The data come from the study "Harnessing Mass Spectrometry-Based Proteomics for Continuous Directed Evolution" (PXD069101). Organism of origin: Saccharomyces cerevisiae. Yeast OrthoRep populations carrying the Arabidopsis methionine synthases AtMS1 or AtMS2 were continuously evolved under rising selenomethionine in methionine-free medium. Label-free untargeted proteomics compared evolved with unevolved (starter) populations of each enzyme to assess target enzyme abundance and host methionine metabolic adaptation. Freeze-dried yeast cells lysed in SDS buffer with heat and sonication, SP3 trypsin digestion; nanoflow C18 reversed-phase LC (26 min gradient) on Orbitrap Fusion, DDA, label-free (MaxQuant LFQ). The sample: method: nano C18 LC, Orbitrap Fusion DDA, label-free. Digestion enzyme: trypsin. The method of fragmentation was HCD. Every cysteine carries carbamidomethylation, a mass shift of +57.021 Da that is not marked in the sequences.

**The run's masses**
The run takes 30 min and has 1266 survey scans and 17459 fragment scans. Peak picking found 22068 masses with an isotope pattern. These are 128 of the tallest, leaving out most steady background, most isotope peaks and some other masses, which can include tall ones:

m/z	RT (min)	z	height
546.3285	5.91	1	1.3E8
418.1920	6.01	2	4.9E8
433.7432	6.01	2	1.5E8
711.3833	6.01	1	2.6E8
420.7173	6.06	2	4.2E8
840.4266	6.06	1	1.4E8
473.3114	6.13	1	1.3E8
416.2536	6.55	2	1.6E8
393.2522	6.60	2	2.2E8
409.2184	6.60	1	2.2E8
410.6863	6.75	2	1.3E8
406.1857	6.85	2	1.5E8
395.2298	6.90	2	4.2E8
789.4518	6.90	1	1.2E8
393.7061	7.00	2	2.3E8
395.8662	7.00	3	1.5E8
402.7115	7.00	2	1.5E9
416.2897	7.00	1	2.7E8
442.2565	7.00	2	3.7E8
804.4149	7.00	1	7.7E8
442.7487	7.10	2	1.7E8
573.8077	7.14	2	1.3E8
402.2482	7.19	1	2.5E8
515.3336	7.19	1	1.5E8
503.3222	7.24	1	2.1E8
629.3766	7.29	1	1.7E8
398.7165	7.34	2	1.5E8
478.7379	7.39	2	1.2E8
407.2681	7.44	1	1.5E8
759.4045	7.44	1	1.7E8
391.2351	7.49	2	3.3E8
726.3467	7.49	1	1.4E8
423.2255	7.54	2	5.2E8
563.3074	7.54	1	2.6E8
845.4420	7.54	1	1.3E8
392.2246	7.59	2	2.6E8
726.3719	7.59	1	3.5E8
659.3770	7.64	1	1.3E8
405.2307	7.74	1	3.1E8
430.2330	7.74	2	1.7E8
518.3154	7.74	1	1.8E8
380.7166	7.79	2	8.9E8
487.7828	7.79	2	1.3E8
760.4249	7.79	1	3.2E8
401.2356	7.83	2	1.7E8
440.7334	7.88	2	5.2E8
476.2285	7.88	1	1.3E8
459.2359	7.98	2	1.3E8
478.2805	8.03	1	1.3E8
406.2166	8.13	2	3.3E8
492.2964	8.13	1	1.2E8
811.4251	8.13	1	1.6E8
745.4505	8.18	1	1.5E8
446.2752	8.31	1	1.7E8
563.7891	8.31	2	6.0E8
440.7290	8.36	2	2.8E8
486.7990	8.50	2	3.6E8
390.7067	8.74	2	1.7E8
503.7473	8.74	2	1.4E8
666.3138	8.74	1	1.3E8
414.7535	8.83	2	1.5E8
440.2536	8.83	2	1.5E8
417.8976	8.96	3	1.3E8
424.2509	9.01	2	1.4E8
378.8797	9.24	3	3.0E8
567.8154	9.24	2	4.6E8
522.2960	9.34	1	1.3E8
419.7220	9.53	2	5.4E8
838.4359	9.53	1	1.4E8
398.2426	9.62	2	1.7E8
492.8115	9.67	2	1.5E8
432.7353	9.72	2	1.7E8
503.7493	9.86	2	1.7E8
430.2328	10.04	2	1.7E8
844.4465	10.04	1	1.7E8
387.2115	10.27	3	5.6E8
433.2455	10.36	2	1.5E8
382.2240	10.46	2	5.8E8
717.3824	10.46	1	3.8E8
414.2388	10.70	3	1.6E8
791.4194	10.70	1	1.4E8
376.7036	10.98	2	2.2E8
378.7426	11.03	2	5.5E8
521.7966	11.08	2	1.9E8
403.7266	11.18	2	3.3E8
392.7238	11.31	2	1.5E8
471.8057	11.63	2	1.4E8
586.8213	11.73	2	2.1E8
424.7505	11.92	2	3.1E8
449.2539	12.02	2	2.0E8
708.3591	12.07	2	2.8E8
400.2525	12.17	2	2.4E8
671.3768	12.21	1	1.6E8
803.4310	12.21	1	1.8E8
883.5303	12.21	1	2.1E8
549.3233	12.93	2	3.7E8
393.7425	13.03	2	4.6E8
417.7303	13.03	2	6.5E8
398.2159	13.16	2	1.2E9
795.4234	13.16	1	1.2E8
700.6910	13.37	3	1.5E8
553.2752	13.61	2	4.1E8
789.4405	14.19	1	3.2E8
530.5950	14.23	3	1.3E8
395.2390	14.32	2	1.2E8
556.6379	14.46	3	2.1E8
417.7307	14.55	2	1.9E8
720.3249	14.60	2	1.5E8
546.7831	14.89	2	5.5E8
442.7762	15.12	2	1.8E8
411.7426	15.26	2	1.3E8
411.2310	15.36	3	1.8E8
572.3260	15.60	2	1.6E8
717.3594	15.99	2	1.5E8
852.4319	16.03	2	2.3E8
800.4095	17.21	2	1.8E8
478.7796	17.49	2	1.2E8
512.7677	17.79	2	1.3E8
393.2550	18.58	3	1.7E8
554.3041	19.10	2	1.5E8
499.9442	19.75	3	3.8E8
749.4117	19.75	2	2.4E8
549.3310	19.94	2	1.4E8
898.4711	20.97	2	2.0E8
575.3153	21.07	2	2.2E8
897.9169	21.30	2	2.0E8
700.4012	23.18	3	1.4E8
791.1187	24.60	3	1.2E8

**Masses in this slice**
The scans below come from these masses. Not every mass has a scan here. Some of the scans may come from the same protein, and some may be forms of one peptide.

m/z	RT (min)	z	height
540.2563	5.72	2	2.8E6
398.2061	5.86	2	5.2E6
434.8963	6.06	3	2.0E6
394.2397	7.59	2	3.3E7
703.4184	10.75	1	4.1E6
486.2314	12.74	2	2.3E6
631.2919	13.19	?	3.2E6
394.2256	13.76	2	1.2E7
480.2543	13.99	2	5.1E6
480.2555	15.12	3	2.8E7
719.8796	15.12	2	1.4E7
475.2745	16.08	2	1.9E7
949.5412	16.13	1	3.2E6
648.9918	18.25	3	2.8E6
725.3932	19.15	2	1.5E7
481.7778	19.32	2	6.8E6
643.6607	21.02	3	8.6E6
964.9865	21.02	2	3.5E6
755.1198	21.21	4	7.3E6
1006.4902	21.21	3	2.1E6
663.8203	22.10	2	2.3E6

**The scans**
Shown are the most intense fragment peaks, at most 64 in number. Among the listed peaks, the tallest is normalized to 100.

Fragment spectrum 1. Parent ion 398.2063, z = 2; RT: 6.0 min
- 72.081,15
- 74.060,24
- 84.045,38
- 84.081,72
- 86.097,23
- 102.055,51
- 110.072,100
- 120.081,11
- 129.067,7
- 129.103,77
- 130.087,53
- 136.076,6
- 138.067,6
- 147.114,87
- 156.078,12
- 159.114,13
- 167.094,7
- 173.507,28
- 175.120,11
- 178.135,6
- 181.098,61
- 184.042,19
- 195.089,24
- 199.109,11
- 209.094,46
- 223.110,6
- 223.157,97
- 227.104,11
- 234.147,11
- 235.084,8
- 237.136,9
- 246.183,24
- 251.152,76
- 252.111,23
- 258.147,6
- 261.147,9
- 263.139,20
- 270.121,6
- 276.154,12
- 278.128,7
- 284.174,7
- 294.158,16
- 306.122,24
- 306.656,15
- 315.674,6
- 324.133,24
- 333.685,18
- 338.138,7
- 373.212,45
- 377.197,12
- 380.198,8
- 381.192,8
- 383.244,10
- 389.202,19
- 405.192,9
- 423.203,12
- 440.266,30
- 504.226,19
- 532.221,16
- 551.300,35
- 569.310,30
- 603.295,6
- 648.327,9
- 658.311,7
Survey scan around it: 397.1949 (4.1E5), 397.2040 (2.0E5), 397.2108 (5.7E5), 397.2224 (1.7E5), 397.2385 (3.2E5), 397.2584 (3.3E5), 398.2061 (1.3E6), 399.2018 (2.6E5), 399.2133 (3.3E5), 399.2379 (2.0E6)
Plausible peptides:
- EPEGHVK (secure, 99%)
Source protein: T-complex protein 1 subunit theta (CCT8, P47079)
Labelled peaks: 110.072 -> Imm-H; 147.114 -> y_1; 129.103 -> y_1-H2O; 84.081 -> Imm-K-NH3; 130.087 -> y_1-NH3; 102.055 -> a_1; 209.094 -> b_2-H2O; 84.045 -> Imm-E-H2O; 551.300 -> y_5-H2O; 440.266 -> y_4; 569.310 -> y_5; 246.183 -> y_2; 306.122 -> int EGH-H2O; 324.133 -> int EGH; 389.202 -> precursor-H2O²⁺; 333.685 -> y_6²⁺; 532.221 -> b_5-H2O; 294.158 -> int GHV; 72.081 -> Imm-V; 276.154 -> y_5-H2O²⁺; 423.203 -> int EGHV; 227.104 -> b_2; 199.109 -> a_2; 383.244 -> y_3; 338.138 -> b_3-H2O

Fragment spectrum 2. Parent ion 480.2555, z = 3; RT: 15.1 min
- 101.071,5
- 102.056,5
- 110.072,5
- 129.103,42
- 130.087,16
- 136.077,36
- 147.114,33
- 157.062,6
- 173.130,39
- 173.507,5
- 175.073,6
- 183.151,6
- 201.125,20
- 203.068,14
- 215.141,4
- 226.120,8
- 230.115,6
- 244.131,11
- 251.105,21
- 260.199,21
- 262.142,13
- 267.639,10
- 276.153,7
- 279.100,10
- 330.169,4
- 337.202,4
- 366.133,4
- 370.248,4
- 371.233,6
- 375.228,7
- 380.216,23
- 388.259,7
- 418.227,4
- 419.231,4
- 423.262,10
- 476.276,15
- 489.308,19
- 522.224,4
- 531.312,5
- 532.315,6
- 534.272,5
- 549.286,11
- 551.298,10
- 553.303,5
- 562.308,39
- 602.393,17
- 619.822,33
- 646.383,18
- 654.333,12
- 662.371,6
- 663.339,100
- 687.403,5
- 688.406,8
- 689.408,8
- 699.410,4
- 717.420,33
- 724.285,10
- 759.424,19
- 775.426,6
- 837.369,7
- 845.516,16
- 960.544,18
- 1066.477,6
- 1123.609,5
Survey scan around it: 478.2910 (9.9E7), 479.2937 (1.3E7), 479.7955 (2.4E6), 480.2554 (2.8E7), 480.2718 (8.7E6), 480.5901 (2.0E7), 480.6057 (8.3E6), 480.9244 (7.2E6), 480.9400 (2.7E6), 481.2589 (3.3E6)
Plausible peptides:
- LSDYDKDLTQLK (secure, 99%)
Source protein: Homoserine dehydrogenase (HOM6, P31116)
Labelled peaks: 663.339 -> y_11²⁺; 129.103 -> y_1-H2O; 173.130 -> a_2; 562.308 -> y_9²⁺; 136.077 -> Imm-Y; 619.822 -> y_10²⁺; 717.420 -> y_6; 147.114 -> y_1; 260.199 -> y_2; 251.105 -> int DY-CO; 201.125 -> b_2; 489.308 -> y_4; 960.544 -> y_8; 602.393 -> y_5; 845.516 -> y_7; 130.087 -> y_1-NH3; 203.068 -> int SD; 654.333 -> y_11-H2O²⁺; 244.131 -> int DK; 279.100 -> int DY; 423.262 -> y_7²⁺; 388.259 -> y_3; 837.369 -> b_7; 230.115 -> int TQ; 371.233 -> y_3-NH3; 175.073 -> int SD-CO; 101.071 -> Imm-Q; 1123.609 -> y_9; 553.303 -> y_9-H2O²⁺; 370.248 -> y_3-H2O; 215.141 -> int LT; 366.133 -> int SDY; 699.410 -> y_6-H2O; 330.169 -> int DLT; 522.224 -> int DYDK
Likely interfering peptide: KAHVDLEGLTLDK/3 at m/z 480.27, with 262.142 -> y_2; 337.202 -> b_3; 375.228 -> y_3; 476.276 -> y_4; 551.298 -> b_5; 646.383 -> y_6; 775.426 -> y_7

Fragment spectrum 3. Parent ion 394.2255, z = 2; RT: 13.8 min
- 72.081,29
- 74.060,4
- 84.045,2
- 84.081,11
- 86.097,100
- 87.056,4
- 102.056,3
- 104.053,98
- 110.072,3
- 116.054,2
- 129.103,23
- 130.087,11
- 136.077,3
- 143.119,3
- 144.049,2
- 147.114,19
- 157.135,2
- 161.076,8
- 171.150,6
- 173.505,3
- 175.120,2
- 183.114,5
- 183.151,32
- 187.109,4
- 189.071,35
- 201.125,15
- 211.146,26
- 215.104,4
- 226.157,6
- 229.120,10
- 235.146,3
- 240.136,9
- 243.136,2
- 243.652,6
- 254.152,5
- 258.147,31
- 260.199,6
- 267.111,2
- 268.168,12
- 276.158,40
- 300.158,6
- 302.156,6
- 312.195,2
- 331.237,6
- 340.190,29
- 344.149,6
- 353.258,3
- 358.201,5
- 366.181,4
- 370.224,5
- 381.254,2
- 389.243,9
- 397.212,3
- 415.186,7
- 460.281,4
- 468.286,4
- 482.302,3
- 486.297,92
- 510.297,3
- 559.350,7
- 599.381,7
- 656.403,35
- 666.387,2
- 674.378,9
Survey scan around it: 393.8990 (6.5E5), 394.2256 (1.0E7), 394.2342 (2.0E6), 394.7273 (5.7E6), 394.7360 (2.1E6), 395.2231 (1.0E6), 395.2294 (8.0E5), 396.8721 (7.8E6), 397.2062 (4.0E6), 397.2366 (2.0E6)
Plausible peptides:
- MGLPIEK (secure, 99%)
Source protein: Threonine synthase (THR4, P16120)
Labelled peaks: 86.097 -> Imm-L/I; 104.053 -> Imm-M; 486.297 -> y_4; 276.158 -> y_2; 189.071 -> b_2; 656.403 -> y_6; 183.151 -> int LP-CO; 258.147 -> y_2-H2O; 340.190 -> int PIE; 211.146 -> int LP; 129.103 -> y_1-H2O; 147.114 -> y_1; 268.168 -> int GLP; 130.087 -> y_1-NH3; 84.081 -> Imm-K-NH3; 389.243 -> y_3; 161.076 -> a_2; 599.381 -> y_5; 243.652 -> y_4²⁺; 302.156 -> b_3; 468.286 -> y_4-H2O; 102.056 -> Imm-E; 381.254 -> int GLPI; 84.045 -> Imm-E-H2O; 243.136 -> int IE

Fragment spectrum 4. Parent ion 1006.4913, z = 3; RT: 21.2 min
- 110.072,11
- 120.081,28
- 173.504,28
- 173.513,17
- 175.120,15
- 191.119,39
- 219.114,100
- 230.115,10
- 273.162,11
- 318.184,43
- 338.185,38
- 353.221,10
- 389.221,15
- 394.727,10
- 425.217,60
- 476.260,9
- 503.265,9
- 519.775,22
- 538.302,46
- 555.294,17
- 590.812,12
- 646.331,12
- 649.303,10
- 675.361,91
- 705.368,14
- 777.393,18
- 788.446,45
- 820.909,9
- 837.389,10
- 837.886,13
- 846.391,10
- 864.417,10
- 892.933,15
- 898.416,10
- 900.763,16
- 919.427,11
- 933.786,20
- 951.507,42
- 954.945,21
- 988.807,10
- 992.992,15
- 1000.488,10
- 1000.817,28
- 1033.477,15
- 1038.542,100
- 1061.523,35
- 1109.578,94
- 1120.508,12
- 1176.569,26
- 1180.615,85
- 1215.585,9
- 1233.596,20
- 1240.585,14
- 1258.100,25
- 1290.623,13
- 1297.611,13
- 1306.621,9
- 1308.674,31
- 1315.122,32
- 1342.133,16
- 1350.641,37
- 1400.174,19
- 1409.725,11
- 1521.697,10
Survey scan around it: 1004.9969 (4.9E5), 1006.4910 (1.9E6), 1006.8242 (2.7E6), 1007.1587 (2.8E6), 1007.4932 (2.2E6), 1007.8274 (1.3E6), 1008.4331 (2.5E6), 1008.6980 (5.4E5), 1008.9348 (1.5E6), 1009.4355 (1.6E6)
Plausible peptides:
- FAVANYTEHSLGSGSSTQAASYIHLSYR (secure, 99%)
Source protein: 2-isopropylmalate synthase (LEU4, P06208)
Labelled peaks: 1038.542 -> y_8; 219.114 -> b_2; 1109.578 -> y_9; 675.361 -> y_5; 1180.615 -> y_10; 425.217 -> y_3; 538.302 -> y_4; 788.446 -> y_6; 318.184 -> b_3; 951.507 -> y_7; 191.119 -> a_2; 338.185 -> y_2; 1350.641 -> y_25²⁺; 1061.523 -> y_20²⁺; 1315.122 -> y_24²⁺; 1308.674 -> y_11; 120.081 -> Imm-F; 1000.817 -> precursor-NH3³⁺; 1176.569 -> y_22²⁺; 1258.100 -> y_23²⁺; 519.775 -> y_8²⁺; 954.945 -> b_19²⁺; 1233.596 -> b_11; 933.786 -> y_26³⁺; 1400.174 -> y_26²⁺; 555.294 -> y_9²⁺; 900.763 -> y_25³⁺; 1342.133 -> y_25-NH3²⁺; 175.120 -> y_1; 992.992 -> y_19²⁺; 1033.477 -> b_9; 892.933 -> y_17²⁺; 389.221 -> b_4; 705.368 -> y_12²⁺; 1240.585 -> b_24²⁺; 1290.623 -> b_12; 1120.508 -> b_10; 646.331 -> y_11-NH3²⁺; 590.812 -> y_10²⁺; 919.427 -> b_18²⁺; 110.072 -> Imm-H; 1409.725 -> y_12; 649.303 -> b_6-NH3; 394.727 -> y_6²⁺; 846.391 -> b_17-H2O²⁺; 864.417 -> y_16²⁺; 230.115 -> int TQ; 1000.488 -> precursor-H2O³⁺; 1521.697 -> b_15; 476.260 -> y_7²⁺; 1215.585 -> b_11-H2O; 820.909 -> y_15²⁺; 503.265 -> b_5; 1306.621 -> y_24-NH3²⁺

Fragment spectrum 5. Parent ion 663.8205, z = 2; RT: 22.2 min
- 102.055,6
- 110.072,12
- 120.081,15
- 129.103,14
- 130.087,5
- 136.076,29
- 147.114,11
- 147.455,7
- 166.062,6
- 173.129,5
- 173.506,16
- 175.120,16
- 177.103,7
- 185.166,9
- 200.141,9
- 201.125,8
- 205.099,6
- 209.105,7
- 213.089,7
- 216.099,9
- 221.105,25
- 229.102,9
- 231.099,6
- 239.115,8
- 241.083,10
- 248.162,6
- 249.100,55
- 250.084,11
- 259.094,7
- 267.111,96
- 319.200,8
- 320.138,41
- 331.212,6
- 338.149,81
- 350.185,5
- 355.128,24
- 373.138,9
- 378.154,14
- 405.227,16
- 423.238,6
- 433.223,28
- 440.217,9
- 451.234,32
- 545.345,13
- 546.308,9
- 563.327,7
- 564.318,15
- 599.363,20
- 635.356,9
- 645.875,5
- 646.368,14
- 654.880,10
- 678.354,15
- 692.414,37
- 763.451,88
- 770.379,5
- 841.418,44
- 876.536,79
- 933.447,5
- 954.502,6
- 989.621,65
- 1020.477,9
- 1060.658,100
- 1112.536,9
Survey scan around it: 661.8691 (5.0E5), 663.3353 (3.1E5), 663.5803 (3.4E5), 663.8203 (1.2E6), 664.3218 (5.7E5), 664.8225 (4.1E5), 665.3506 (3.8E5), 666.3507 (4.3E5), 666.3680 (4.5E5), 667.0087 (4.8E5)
Plausible peptides:
- EENIYDMLATK (secure, 99%)
Source protein: T-complex protein 1 subunit theta (CCT8, P47079)
Labelled peaks: 841.418 -> y_7; 136.076 -> Imm-Y; 355.128 -> b_3-H2O; 678.354 -> y_6; 129.103 -> y_1-H2O; 147.114 -> y_1; 241.083 -> b_2-H2O; 373.138 -> b_3; 319.200 -> y_3; 563.327 -> y_5; 259.094 -> b_2; 954.502 -> y_8; 231.099 -> a_2; 248.162 -> y_2; 102.055 -> a_1; 130.087 -> y_1-NH3

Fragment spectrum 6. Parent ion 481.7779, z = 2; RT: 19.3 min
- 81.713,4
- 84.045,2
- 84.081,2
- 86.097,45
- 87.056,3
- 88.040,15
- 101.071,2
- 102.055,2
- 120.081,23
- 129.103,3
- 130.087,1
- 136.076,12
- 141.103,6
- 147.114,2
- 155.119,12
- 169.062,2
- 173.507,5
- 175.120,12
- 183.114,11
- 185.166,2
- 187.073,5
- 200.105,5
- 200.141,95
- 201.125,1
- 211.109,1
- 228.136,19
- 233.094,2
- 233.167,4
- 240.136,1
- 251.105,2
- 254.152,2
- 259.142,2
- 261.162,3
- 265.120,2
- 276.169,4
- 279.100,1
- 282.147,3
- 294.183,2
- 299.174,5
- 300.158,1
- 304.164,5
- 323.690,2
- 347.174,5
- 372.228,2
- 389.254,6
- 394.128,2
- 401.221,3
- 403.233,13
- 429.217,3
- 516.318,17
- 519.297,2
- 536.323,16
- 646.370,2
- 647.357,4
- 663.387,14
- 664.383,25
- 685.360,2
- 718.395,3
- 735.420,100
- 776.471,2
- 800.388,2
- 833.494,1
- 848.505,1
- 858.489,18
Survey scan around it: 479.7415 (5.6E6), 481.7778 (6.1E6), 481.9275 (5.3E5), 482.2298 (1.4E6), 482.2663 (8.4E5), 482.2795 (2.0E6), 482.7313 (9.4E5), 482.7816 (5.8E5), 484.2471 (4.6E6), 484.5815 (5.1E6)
Plausible peptides:
- NIAQFLTR (secure, 99%)
Source protein: Medium-chain fatty acid ethyl ester synthase/esterase 2 (EHT1, P38295)
Labelled peaks: 735.420 -> y_6; 200.141 -> a_2; 86.097 -> Imm-L/I; 664.383 -> y_5; 120.081 -> Imm-F; 228.136 -> b_2; 536.323 -> y_4; 175.120 -> y_1; 389.254 -> y_3; 299.174 -> b_3; 347.174 -> int AQF; 200.105 -> int AQ; 276.169 -> y_2; 647.357 -> y_5-NH3; 233.167 -> int FL-CO; 282.147 -> b_3-NH3; 718.395 -> y_6-NH3; 87.056 -> a_1; 261.162 -> int FL; 259.142 -> y_2-NH3; 372.228 -> y_3-NH3; 84.045 -> Imm-Q-NH3; 323.690 -> y_5-H2O²⁺; 646.370 -> y_5-H2O; 519.297 -> y_4-NH3; 101.071 -> Imm-Q; 848.505 -> y_7; 211.109 -> b_2-NH3

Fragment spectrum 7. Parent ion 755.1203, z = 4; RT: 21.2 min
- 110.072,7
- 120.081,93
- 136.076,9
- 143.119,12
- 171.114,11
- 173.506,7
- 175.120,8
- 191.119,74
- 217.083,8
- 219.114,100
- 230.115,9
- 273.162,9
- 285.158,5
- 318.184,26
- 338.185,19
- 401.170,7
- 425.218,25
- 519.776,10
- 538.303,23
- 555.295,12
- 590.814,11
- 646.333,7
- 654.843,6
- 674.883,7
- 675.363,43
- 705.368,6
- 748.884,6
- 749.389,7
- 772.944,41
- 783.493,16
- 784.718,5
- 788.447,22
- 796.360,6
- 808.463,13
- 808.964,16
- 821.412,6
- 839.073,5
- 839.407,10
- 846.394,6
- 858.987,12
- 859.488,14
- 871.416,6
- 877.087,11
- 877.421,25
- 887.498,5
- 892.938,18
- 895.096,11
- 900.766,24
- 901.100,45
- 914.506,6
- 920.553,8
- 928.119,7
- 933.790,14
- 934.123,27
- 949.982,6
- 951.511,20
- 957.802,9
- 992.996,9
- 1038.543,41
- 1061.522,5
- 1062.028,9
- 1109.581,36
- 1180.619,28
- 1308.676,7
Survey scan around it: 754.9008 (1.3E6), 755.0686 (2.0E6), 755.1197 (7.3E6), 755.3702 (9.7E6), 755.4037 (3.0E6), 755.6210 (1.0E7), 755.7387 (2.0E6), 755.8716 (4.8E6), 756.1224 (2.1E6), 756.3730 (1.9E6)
Same neutral mass as scan 4, at another charge and at about the same time. Recurring here: that scan's y_10²⁺, y_11, y_12²⁺, y_17²⁺, y_19²⁺, y_20²⁺, y_25³⁺ and y_26³⁺.
Plausible peptides:
- FAVANYTEHSLGSGSSTQAASYIHLSYR (secure, 99%)
Source protein: 2-isopropylmalate synthase (LEU4, P06208)
Labelled peaks: 219.114 -> b_2; 120.081 -> Imm-F; 191.119 -> a_2; 901.100 -> y_25³⁺ isotope; 675.363 -> y_5; 1038.543 -> y_8; 1109.581 -> y_9; 1180.619 -> y_10; 934.123 -> y_26³⁺ isotope; 318.184 -> b_3; 877.421 -> y_24³⁺ isotope; 425.218 -> y_3; 900.766 -> y_25³⁺; 538.303 -> y_4; 788.447 -> y_6; 951.511 -> y_7; 338.185 -> y_2; 892.938 -> y_17²⁺; 933.790 -> y_26³⁺; 555.295 -> y_9²⁺; 143.119 -> int AV-CO; 171.114 -> int AV; 877.087 -> y_24³⁺; 590.814 -> y_10²⁺; 519.776 -> y_8²⁺; 839.407 -> y_23³⁺ isotope; 992.996 -> y_19²⁺; 230.115 -> int TQ; 136.076 -> Imm-Y; 1062.028 -> y_20²⁺ isotope; 175.120 -> y_1; 1308.676 -> y_11; 749.389 -> y_13²⁺ isotope; 110.072 -> Imm-H; 646.333 -> y_11-NH3²⁺; 796.360 -> b_16-NH3²⁺; 705.368 -> y_12²⁺; 846.394 -> b_17-H2O²⁺; 748.884 -> y_13²⁺; 654.843 -> y_11²⁺; 285.158 -> int VAN; 839.073 -> y_23³⁺; 784.718 -> y_22³⁺; 1061.522 -> y_20²⁺

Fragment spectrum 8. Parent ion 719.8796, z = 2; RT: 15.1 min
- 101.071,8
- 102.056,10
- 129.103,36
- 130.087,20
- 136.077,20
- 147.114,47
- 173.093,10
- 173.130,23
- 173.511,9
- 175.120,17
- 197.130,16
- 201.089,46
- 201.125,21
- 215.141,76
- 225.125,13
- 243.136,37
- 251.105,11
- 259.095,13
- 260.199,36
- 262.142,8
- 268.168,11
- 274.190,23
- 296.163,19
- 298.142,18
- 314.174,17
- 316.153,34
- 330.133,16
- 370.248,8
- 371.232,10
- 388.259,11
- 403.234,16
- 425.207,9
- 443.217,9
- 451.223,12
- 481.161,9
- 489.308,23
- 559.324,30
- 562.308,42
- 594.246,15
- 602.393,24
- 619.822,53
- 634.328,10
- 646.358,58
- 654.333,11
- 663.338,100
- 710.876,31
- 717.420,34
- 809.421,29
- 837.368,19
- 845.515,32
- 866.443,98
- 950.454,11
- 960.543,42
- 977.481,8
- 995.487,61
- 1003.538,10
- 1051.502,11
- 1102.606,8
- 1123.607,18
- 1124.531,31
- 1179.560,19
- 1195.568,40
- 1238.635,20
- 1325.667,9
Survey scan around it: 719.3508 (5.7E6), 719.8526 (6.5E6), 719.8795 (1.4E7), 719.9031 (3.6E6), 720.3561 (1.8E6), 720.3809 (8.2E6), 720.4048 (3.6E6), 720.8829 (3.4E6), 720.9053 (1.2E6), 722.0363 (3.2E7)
The same neutral mass as scan 2, in a different charge state and at about the same time. Shared peaks include scan 2's y_5, y_6, y_7, y_8, y_9, y_9²⁺, y_10²⁺ and y_11²⁺.
Plausible peptides:
- LSDYDKDLTQLK (secure, 99%)
Source protein: Homoserine dehydrogenase (HOM6, P31116)
Labelled peaks: 663.338 -> y_11²⁺; 215.141 -> int LT; 619.822 -> y_10²⁺; 147.114 -> y_1; 562.308 -> y_9²⁺; 960.543 -> y_8; 260.199 -> y_2; 129.103 -> y_1-H2O; 316.153 -> b_3; 717.420 -> y_6; 845.515 -> y_7; 710.876 -> precursor-H2O²⁺; 602.393 -> y_5; 173.130 -> a_2; 489.308 -> y_4; 201.125 -> b_2; 136.077 -> Imm-Y; 130.087 -> y_1-NH3; 1238.635 -> y_10; 1179.560 -> b_10; 837.368 -> b_7; 298.142 -> b_3-H2O; 1123.607 -> y_9; 197.130 -> int LT-H2O; 594.246 -> b_5; 654.333 -> y_11-H2O²⁺; 1051.502 -> b_9; 388.259 -> y_3; 950.454 -> b_8; 371.232 -> y_3-NH3; 1325.667 -> y_11; 481.161 -> int SDYD; 101.071 -> Imm-Q; 370.248 -> y_3-H2O

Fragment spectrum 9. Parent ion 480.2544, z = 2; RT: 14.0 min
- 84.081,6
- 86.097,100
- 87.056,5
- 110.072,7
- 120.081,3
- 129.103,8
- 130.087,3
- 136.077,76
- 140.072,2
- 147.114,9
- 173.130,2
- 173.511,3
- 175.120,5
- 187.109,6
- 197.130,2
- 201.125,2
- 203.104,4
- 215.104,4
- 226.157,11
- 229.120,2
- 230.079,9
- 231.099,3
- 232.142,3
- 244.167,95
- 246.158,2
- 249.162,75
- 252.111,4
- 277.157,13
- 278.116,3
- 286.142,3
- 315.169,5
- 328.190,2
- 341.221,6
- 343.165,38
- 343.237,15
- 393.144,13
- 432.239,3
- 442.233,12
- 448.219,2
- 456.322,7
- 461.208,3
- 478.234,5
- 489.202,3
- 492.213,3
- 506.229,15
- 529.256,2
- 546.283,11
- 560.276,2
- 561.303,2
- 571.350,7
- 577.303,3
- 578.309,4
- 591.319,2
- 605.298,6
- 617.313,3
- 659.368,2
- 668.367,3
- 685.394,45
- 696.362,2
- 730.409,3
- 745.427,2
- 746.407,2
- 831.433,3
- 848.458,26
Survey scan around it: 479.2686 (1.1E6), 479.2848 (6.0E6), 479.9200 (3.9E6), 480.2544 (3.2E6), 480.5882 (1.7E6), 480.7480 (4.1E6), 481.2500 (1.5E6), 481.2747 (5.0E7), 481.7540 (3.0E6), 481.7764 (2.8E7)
Plausible peptides:
- VNSINWAR (favoured, 65%)
Source protein: Threonine synthase (THR4, P16120), if the peptide is right
Labelled peaks: 86.097 -> Imm-L/I; 546.283 -> y_4; 175.120 -> y_1; 87.056 -> Imm-N; 432.239 -> y_3; 746.407 -> y_6; 659.368 -> y_5; 246.158 -> y_2; 529.256 -> y_4-NH3

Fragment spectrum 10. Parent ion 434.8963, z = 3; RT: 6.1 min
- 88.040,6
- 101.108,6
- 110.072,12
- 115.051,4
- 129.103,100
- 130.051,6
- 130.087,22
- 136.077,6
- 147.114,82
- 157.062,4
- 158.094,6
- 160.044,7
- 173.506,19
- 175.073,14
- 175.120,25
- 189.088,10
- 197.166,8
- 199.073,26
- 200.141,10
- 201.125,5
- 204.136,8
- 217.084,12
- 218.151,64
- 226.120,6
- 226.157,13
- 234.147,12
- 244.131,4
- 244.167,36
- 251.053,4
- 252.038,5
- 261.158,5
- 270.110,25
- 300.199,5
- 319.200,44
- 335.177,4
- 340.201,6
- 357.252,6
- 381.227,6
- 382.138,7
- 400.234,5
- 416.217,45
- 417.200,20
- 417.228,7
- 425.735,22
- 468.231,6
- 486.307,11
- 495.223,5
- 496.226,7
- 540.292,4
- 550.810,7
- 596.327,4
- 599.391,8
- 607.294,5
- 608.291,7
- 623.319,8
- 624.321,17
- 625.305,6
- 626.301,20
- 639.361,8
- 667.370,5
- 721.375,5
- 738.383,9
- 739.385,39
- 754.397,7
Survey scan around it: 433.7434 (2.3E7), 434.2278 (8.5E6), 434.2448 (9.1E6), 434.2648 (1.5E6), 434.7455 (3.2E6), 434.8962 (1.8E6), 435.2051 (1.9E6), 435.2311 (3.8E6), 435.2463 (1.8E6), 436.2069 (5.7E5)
Plausible peptides:
- DSSNDAVKPNKK (probable, 90%)
Source protein: Threonine--tRNA ligase, cytoplasmic (THS1, P04801)
Labelled peaks: 129.103 -> y_1-H2O; 147.114 -> y_1; 130.087 -> y_1-NH3; 175.073 -> a_2; 486.307 -> y_4; 550.810 -> y_10²⁺; 101.108 -> Imm-K; 88.040 -> a_1

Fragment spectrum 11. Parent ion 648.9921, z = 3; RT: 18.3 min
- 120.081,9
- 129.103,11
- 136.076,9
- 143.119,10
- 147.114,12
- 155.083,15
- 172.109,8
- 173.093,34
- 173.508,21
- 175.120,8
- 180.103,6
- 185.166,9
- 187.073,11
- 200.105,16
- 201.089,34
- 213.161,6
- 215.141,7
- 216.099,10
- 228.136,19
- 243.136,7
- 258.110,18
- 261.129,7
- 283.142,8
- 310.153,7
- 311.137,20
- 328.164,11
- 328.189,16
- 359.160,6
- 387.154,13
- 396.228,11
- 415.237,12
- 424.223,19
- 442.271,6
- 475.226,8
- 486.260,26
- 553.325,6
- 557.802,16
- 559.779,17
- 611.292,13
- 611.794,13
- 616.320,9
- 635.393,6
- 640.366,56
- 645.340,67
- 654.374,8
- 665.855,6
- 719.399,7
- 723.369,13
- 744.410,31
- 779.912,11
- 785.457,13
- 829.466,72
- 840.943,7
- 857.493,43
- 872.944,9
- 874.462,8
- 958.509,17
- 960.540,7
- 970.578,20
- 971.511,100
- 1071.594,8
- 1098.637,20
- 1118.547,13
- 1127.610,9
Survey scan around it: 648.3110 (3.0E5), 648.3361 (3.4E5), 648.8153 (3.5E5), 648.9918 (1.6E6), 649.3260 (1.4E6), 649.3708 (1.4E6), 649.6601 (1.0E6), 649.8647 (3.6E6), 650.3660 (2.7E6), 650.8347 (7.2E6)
Plausible peptides:
- AEGEIDVLM(ox)PGYTHLQR (secure, 99%)
Source protein: Argininosuccinate lyase (ARG4, P04076)
Labelled peaks: 971.511 -> y_8; 173.093 -> a_2; 201.089 -> b_2; 486.260 -> y_8²⁺; 258.110 -> b_3; 559.779 -> y_9²⁺; 328.189 -> int IDV; 387.154 -> b_4; 723.369 -> y_12²⁺; 1118.547 -> y_9; 779.912 -> y_13²⁺; 872.944 -> y_15²⁺; 616.320 -> y_10²⁺; 136.076 -> Imm-Y; 475.226 -> int DVLM(ox); 874.462 -> y_7; 654.374 -> y_5; 175.120 -> y_1; 840.943 -> y_15-CH4SO²⁺; 553.325 -> y_4; 665.855 -> y_11²⁺; 359.160 -> a_4

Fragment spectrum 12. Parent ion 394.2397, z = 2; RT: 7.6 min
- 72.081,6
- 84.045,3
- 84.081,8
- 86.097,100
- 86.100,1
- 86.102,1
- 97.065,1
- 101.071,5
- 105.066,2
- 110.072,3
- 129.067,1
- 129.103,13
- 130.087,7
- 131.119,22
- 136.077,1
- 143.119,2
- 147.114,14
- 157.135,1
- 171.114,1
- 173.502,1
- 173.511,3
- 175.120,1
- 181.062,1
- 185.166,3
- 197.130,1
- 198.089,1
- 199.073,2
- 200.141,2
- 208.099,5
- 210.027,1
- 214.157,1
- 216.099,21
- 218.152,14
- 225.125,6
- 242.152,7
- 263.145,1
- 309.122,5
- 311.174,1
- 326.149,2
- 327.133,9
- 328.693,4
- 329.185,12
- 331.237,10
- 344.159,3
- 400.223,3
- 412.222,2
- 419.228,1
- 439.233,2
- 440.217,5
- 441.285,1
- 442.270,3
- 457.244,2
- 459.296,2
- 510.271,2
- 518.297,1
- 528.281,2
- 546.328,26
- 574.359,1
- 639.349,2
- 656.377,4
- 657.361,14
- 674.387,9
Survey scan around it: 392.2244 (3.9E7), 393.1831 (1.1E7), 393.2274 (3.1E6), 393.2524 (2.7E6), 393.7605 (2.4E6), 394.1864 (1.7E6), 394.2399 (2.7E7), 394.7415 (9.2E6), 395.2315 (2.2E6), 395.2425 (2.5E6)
Plausible peptides:
- LQSQLAK (secure, 99%)
Source protein: Nascent polypeptide-associated complex subunit beta-1 (EGD1, Q02642)
Labelled peaks: 86.097 -> Imm-L/I; 546.328 -> y_5; 216.099 -> int QS; 657.361 -> y_6-NH3; 147.114 -> y_1; 218.152 -> y_2; 129.103 -> y_1-H2O; 329.185 -> b_3; 331.237 -> y_3; 674.387 -> y_6; 84.081 -> Imm-K-NH3; 130.087 -> y_1-NH3; 242.152 -> b_2; 225.125 -> b_2-NH3; 440.217 -> b_4-NH3; 101.071 -> Imm-Q; 656.377 -> y_6-H2O; 328.693 -> y_6-H2O²⁺; 84.045 -> Imm-Q-NH3; 344.159 -> int QSQ; 400.223 -> int SQLA; 442.270 -> y_4-NH3; 326.149 -> int QSQ-H2O; 439.233 -> b_4-H2O; 459.296 -> y_4; 200.141 -> y_2-H2O; 457.244 -> b_4; 214.157 -> a_2; 198.089 -> int QS-H2O; 441.285 -> y_4-H2O; 311.174 -> b_3-H2O

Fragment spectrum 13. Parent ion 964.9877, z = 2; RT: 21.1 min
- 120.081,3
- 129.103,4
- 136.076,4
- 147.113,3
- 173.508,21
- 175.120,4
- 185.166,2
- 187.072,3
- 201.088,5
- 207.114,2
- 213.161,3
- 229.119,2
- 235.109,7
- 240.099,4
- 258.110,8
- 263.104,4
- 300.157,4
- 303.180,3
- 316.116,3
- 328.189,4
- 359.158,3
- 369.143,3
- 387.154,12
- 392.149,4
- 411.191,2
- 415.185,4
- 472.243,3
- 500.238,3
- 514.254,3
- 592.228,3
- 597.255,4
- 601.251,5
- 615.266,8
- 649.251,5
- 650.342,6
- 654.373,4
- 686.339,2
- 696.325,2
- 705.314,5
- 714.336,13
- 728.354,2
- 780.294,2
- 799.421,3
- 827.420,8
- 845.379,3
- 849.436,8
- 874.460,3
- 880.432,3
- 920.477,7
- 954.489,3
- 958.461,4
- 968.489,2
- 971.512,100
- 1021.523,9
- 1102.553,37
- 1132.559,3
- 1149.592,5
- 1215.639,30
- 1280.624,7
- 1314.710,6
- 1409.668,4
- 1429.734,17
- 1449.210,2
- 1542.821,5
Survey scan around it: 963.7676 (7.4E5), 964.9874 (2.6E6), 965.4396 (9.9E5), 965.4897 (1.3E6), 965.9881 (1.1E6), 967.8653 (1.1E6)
Compared with scan 11, this peptide measures about 15.99 Da lighter. The peaks in common include scan 11's b_2, b_3, b_4, y_1, y_5, y_7 and y_8. Moved by the same mass: scan 11's y_9 to 1102.553.
Plausible peptides:
- AEGEIDVLMPGYTHLQR (secure, 99%)
Source protein: Argininosuccinate lyase (ARG4, P04076)
Labelled peaks: 971.512 -> y_8; 1102.553 -> y_9; 1215.639 -> y_10; 1429.734 -> y_12; 714.336 -> b_7; 387.154 -> b_4; 827.420 -> b_8; 258.110 -> b_3; 615.266 -> b_6; 1314.710 -> y_11; 201.088 -> b_2; 1542.821 -> y_13; 136.076 -> Imm-Y; 597.255 -> b_6-H2O; 240.099 -> b_3-H2O; 415.185 -> int GEID; 175.120 -> y_1; 654.373 -> y_5; 300.157 -> int GEI; 328.189 -> int IDV; 958.461 -> b_9; 187.072 -> int EG; 472.243 -> a_5; 874.460 -> y_7; 369.143 -> b_4-H2O; 954.489 -> y_8-NH3; 359.158 -> a_4; 213.161 -> int VL; 316.116 -> int EGE; 500.238 -> b_5; 799.421 -> y_6-H2O; 303.180 -> y_2; 696.325 -> b_7-H2O; 686.339 -> a_7; 185.166 -> int VL-CO; 229.119 -> int ID

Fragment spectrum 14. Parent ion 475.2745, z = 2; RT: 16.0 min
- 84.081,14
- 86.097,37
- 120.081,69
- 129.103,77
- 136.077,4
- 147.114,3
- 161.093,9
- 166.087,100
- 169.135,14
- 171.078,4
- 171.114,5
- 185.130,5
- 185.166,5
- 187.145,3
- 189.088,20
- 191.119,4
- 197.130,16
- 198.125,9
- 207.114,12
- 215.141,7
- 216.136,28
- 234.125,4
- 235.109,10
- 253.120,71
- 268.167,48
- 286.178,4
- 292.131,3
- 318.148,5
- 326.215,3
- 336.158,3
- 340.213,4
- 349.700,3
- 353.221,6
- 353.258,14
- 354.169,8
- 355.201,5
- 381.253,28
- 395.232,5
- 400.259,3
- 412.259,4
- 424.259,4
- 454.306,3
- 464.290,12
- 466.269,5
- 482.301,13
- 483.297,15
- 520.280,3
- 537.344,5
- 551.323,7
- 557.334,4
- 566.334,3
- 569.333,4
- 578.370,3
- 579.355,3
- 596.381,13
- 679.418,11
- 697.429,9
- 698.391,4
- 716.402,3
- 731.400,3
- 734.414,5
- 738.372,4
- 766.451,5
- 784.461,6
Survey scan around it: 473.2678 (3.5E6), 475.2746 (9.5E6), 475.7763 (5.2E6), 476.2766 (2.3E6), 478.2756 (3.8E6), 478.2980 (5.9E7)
Plausible peptides:
- SKPVALTSF (secure, 98%)
Source protein: Large ribosomal subunit protein uL3 (RPL3, P14126)
Labelled peaks: 166.087 -> y_1; 253.120 -> y_2; 120.081 -> Imm-F; 268.167 -> int PVA; 86.097 -> Imm-L/I; 216.136 -> b_2; 381.253 -> int PVAL; 189.088 -> int TS; 197.130 -> int PV; 483.297 -> b_5; 84.081 -> Imm-K-NH3; 169.135 -> int PV-CO; 482.301 -> int PVALT; 596.381 -> b_6; 679.418 -> b_7-H2O; 235.109 -> y_2-H2O; 697.429 -> b_7; 161.093 -> int TS-CO; 198.125 -> b_2-H2O; 354.169 -> y_3; 215.141 -> int LT; 784.461 -> b_8; 734.414 -> y_7; 185.130 -> int AL; 395.232 -> b_4-NH3; 766.451 -> b_8-H2O; 466.269 -> precursor-H2O²⁺; 171.114 -> int VA; 171.078 -> int TS-H2O; 340.213 -> b_7-H2O²⁺; 286.178 -> int ALT; 412.259 -> b_4; 569.333 -> int PVALTS; 579.355 -> b_6-NH3; 336.158 -> y_3-H2O; 716.402 -> y_7-H2O; 187.145 -> int LT-CO; 578.370 -> b_6-H2O; 520.280 -> y_5-H2O

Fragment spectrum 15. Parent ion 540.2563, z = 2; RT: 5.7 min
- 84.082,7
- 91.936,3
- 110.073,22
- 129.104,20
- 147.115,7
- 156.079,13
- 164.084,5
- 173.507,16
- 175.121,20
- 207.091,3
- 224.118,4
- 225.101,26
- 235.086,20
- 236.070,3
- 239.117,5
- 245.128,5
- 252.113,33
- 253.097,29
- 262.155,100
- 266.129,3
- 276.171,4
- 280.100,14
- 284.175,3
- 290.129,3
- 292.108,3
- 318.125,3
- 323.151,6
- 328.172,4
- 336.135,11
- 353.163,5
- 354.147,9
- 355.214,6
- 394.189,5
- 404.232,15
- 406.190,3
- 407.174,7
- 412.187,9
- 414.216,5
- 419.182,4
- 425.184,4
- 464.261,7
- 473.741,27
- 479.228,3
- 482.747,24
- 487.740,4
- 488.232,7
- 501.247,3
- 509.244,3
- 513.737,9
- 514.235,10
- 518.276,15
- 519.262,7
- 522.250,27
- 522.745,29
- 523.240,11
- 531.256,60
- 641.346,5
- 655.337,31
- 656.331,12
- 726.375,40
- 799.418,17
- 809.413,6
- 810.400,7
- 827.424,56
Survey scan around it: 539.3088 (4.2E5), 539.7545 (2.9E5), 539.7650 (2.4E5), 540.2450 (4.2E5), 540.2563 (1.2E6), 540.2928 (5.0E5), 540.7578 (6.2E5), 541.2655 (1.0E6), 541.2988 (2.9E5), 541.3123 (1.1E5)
Plausible peptides:
- N(deam)HTAHNQTR (secure, 99%)
Source protein: Large ribosomal subunit protein eL29 (RPL29, P05747)
Labelled peaks: 531.256 -> precursor-H2O²⁺; 827.424 -> y_7; 726.375 -> y_6; 252.113 -> int HN; 655.337 -> y_5; 253.097 -> b_2; 473.741 -> y_8-H2O²⁺; 225.101 -> a_2; 482.747 -> y_8²⁺; 110.073 -> Imm-H; 235.086 -> b_2-H2O; 175.121 -> y_1; 518.276 -> y_4; 404.232 -> y_3; 336.135 -> b_3-H2O; 354.147 -> b_3; 810.400 -> y_7-NH3; 407.174 -> b_4-H2O; 323.151 -> int AHN; 809.413 -> y_7-H2O; 414.216 -> y_7²⁺; 239.117 -> int HT; 276.171 -> y_2; 224.118 -> int HN-CO; 328.172 -> y_5²⁺; 425.184 -> b_4; 236.070 -> b_2-NH3; 501.247 -> y_4-NH3

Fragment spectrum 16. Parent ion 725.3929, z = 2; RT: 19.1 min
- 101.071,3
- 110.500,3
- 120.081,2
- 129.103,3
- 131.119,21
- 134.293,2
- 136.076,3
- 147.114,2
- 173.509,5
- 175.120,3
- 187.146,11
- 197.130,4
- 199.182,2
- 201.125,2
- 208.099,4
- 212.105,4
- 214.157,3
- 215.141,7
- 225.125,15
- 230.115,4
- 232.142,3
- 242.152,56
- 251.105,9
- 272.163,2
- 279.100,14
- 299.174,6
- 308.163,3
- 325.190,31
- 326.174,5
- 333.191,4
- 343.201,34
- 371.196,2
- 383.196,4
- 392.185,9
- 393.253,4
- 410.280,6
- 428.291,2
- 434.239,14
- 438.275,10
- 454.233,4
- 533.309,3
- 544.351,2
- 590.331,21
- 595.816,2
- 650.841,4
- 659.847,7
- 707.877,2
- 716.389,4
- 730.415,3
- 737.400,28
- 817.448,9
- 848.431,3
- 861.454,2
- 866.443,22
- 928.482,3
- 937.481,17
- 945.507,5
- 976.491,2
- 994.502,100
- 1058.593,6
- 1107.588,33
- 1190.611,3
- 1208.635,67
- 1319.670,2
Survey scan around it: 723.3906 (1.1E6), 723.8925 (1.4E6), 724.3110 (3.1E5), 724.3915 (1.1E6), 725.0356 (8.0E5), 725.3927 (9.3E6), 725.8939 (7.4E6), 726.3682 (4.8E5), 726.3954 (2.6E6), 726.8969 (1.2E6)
Plausible peptides:
- LQTIGAEFGVTTGR (secure, 99%)
Source protein: Adenylosuccinate synthetase (ADE12, P80210)
Labelled peaks: 994.502 -> y_10; 1208.635 -> y_12; 242.152 -> b_2; 343.201 -> b_3; 1107.588 -> y_11; 325.190 -> b_3-H2O; 737.400 -> y_7; 866.443 -> y_8; 590.331 -> y_6; 937.481 -> y_9; 225.125 -> b_2-NH3; 434.239 -> y_4; 187.146 -> int TI-CO; 438.275 -> b_4-H2O; 215.141 -> int TI; 659.847 -> y_13-H2O²⁺; 326.174 -> b_3-NH3; 716.389 -> precursor-H2O²⁺; 333.191 -> y_3; 230.115 -> int QT; 197.130 -> int TI-H2O; 212.105 -> int QT-H2O; 533.309 -> y_5; 232.142 -> y_2; 214.157 -> a_2; 175.120 -> y_1; 848.431 -> y_8-H2O; 101.071 -> Imm-Q; 1319.670 -> y_13-NH3; 272.163 -> int TIG; 201.125 -> int VT; 976.491 -> y_10-H2O; 595.816 -> y_12-H2O²⁺; 120.081 -> Imm-F; 371.196 -> int IGAE

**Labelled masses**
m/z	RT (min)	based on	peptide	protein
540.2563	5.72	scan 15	N(deam)HTAHNQTR	RPL29
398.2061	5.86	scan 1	EPEGHVK	CCT8
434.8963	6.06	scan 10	DSSNDAVKPNKK	THS1
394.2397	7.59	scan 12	LQSQLAK	EGD1
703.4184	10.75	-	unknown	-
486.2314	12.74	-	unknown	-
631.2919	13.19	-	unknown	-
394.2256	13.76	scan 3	MGLPIEK	THR4
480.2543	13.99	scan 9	VNSINWAR (uncertain)	THR4, if the peptide is right
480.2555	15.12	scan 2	LSDYDKDLTQLK	HOM6
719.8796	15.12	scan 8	LSDYDKDLTQLK	HOM6
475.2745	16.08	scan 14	SKPVALTSF	RPL3
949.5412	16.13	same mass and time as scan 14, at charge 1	SKPVALTSF	RPL3
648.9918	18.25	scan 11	AEGEIDVLM(ox)PGYTHLQR	ARG4
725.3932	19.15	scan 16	LQTIGAEFGVTTGR	ADE12
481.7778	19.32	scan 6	NIAQFLTR	EHT1
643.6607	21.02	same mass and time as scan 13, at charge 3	AEGEIDVLMPGYTHLQR	ARG4
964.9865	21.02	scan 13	AEGEIDVLMPGYTHLQR	ARG4
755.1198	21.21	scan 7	FAVANYTEHSLGSGSSTQAASYIHLSYR	LEU4
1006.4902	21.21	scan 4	FAVANYTEHSLGSGSSTQAASYIHLSYR	LEU4
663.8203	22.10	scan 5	EENIYDMLATK	CCT8

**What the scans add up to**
- Scans 1 and 5: 2 peptides of T-complex protein 1 subunit theta (CCT8, P47079). These scans cover residues 231-237 and 514-524 of its 568 residues.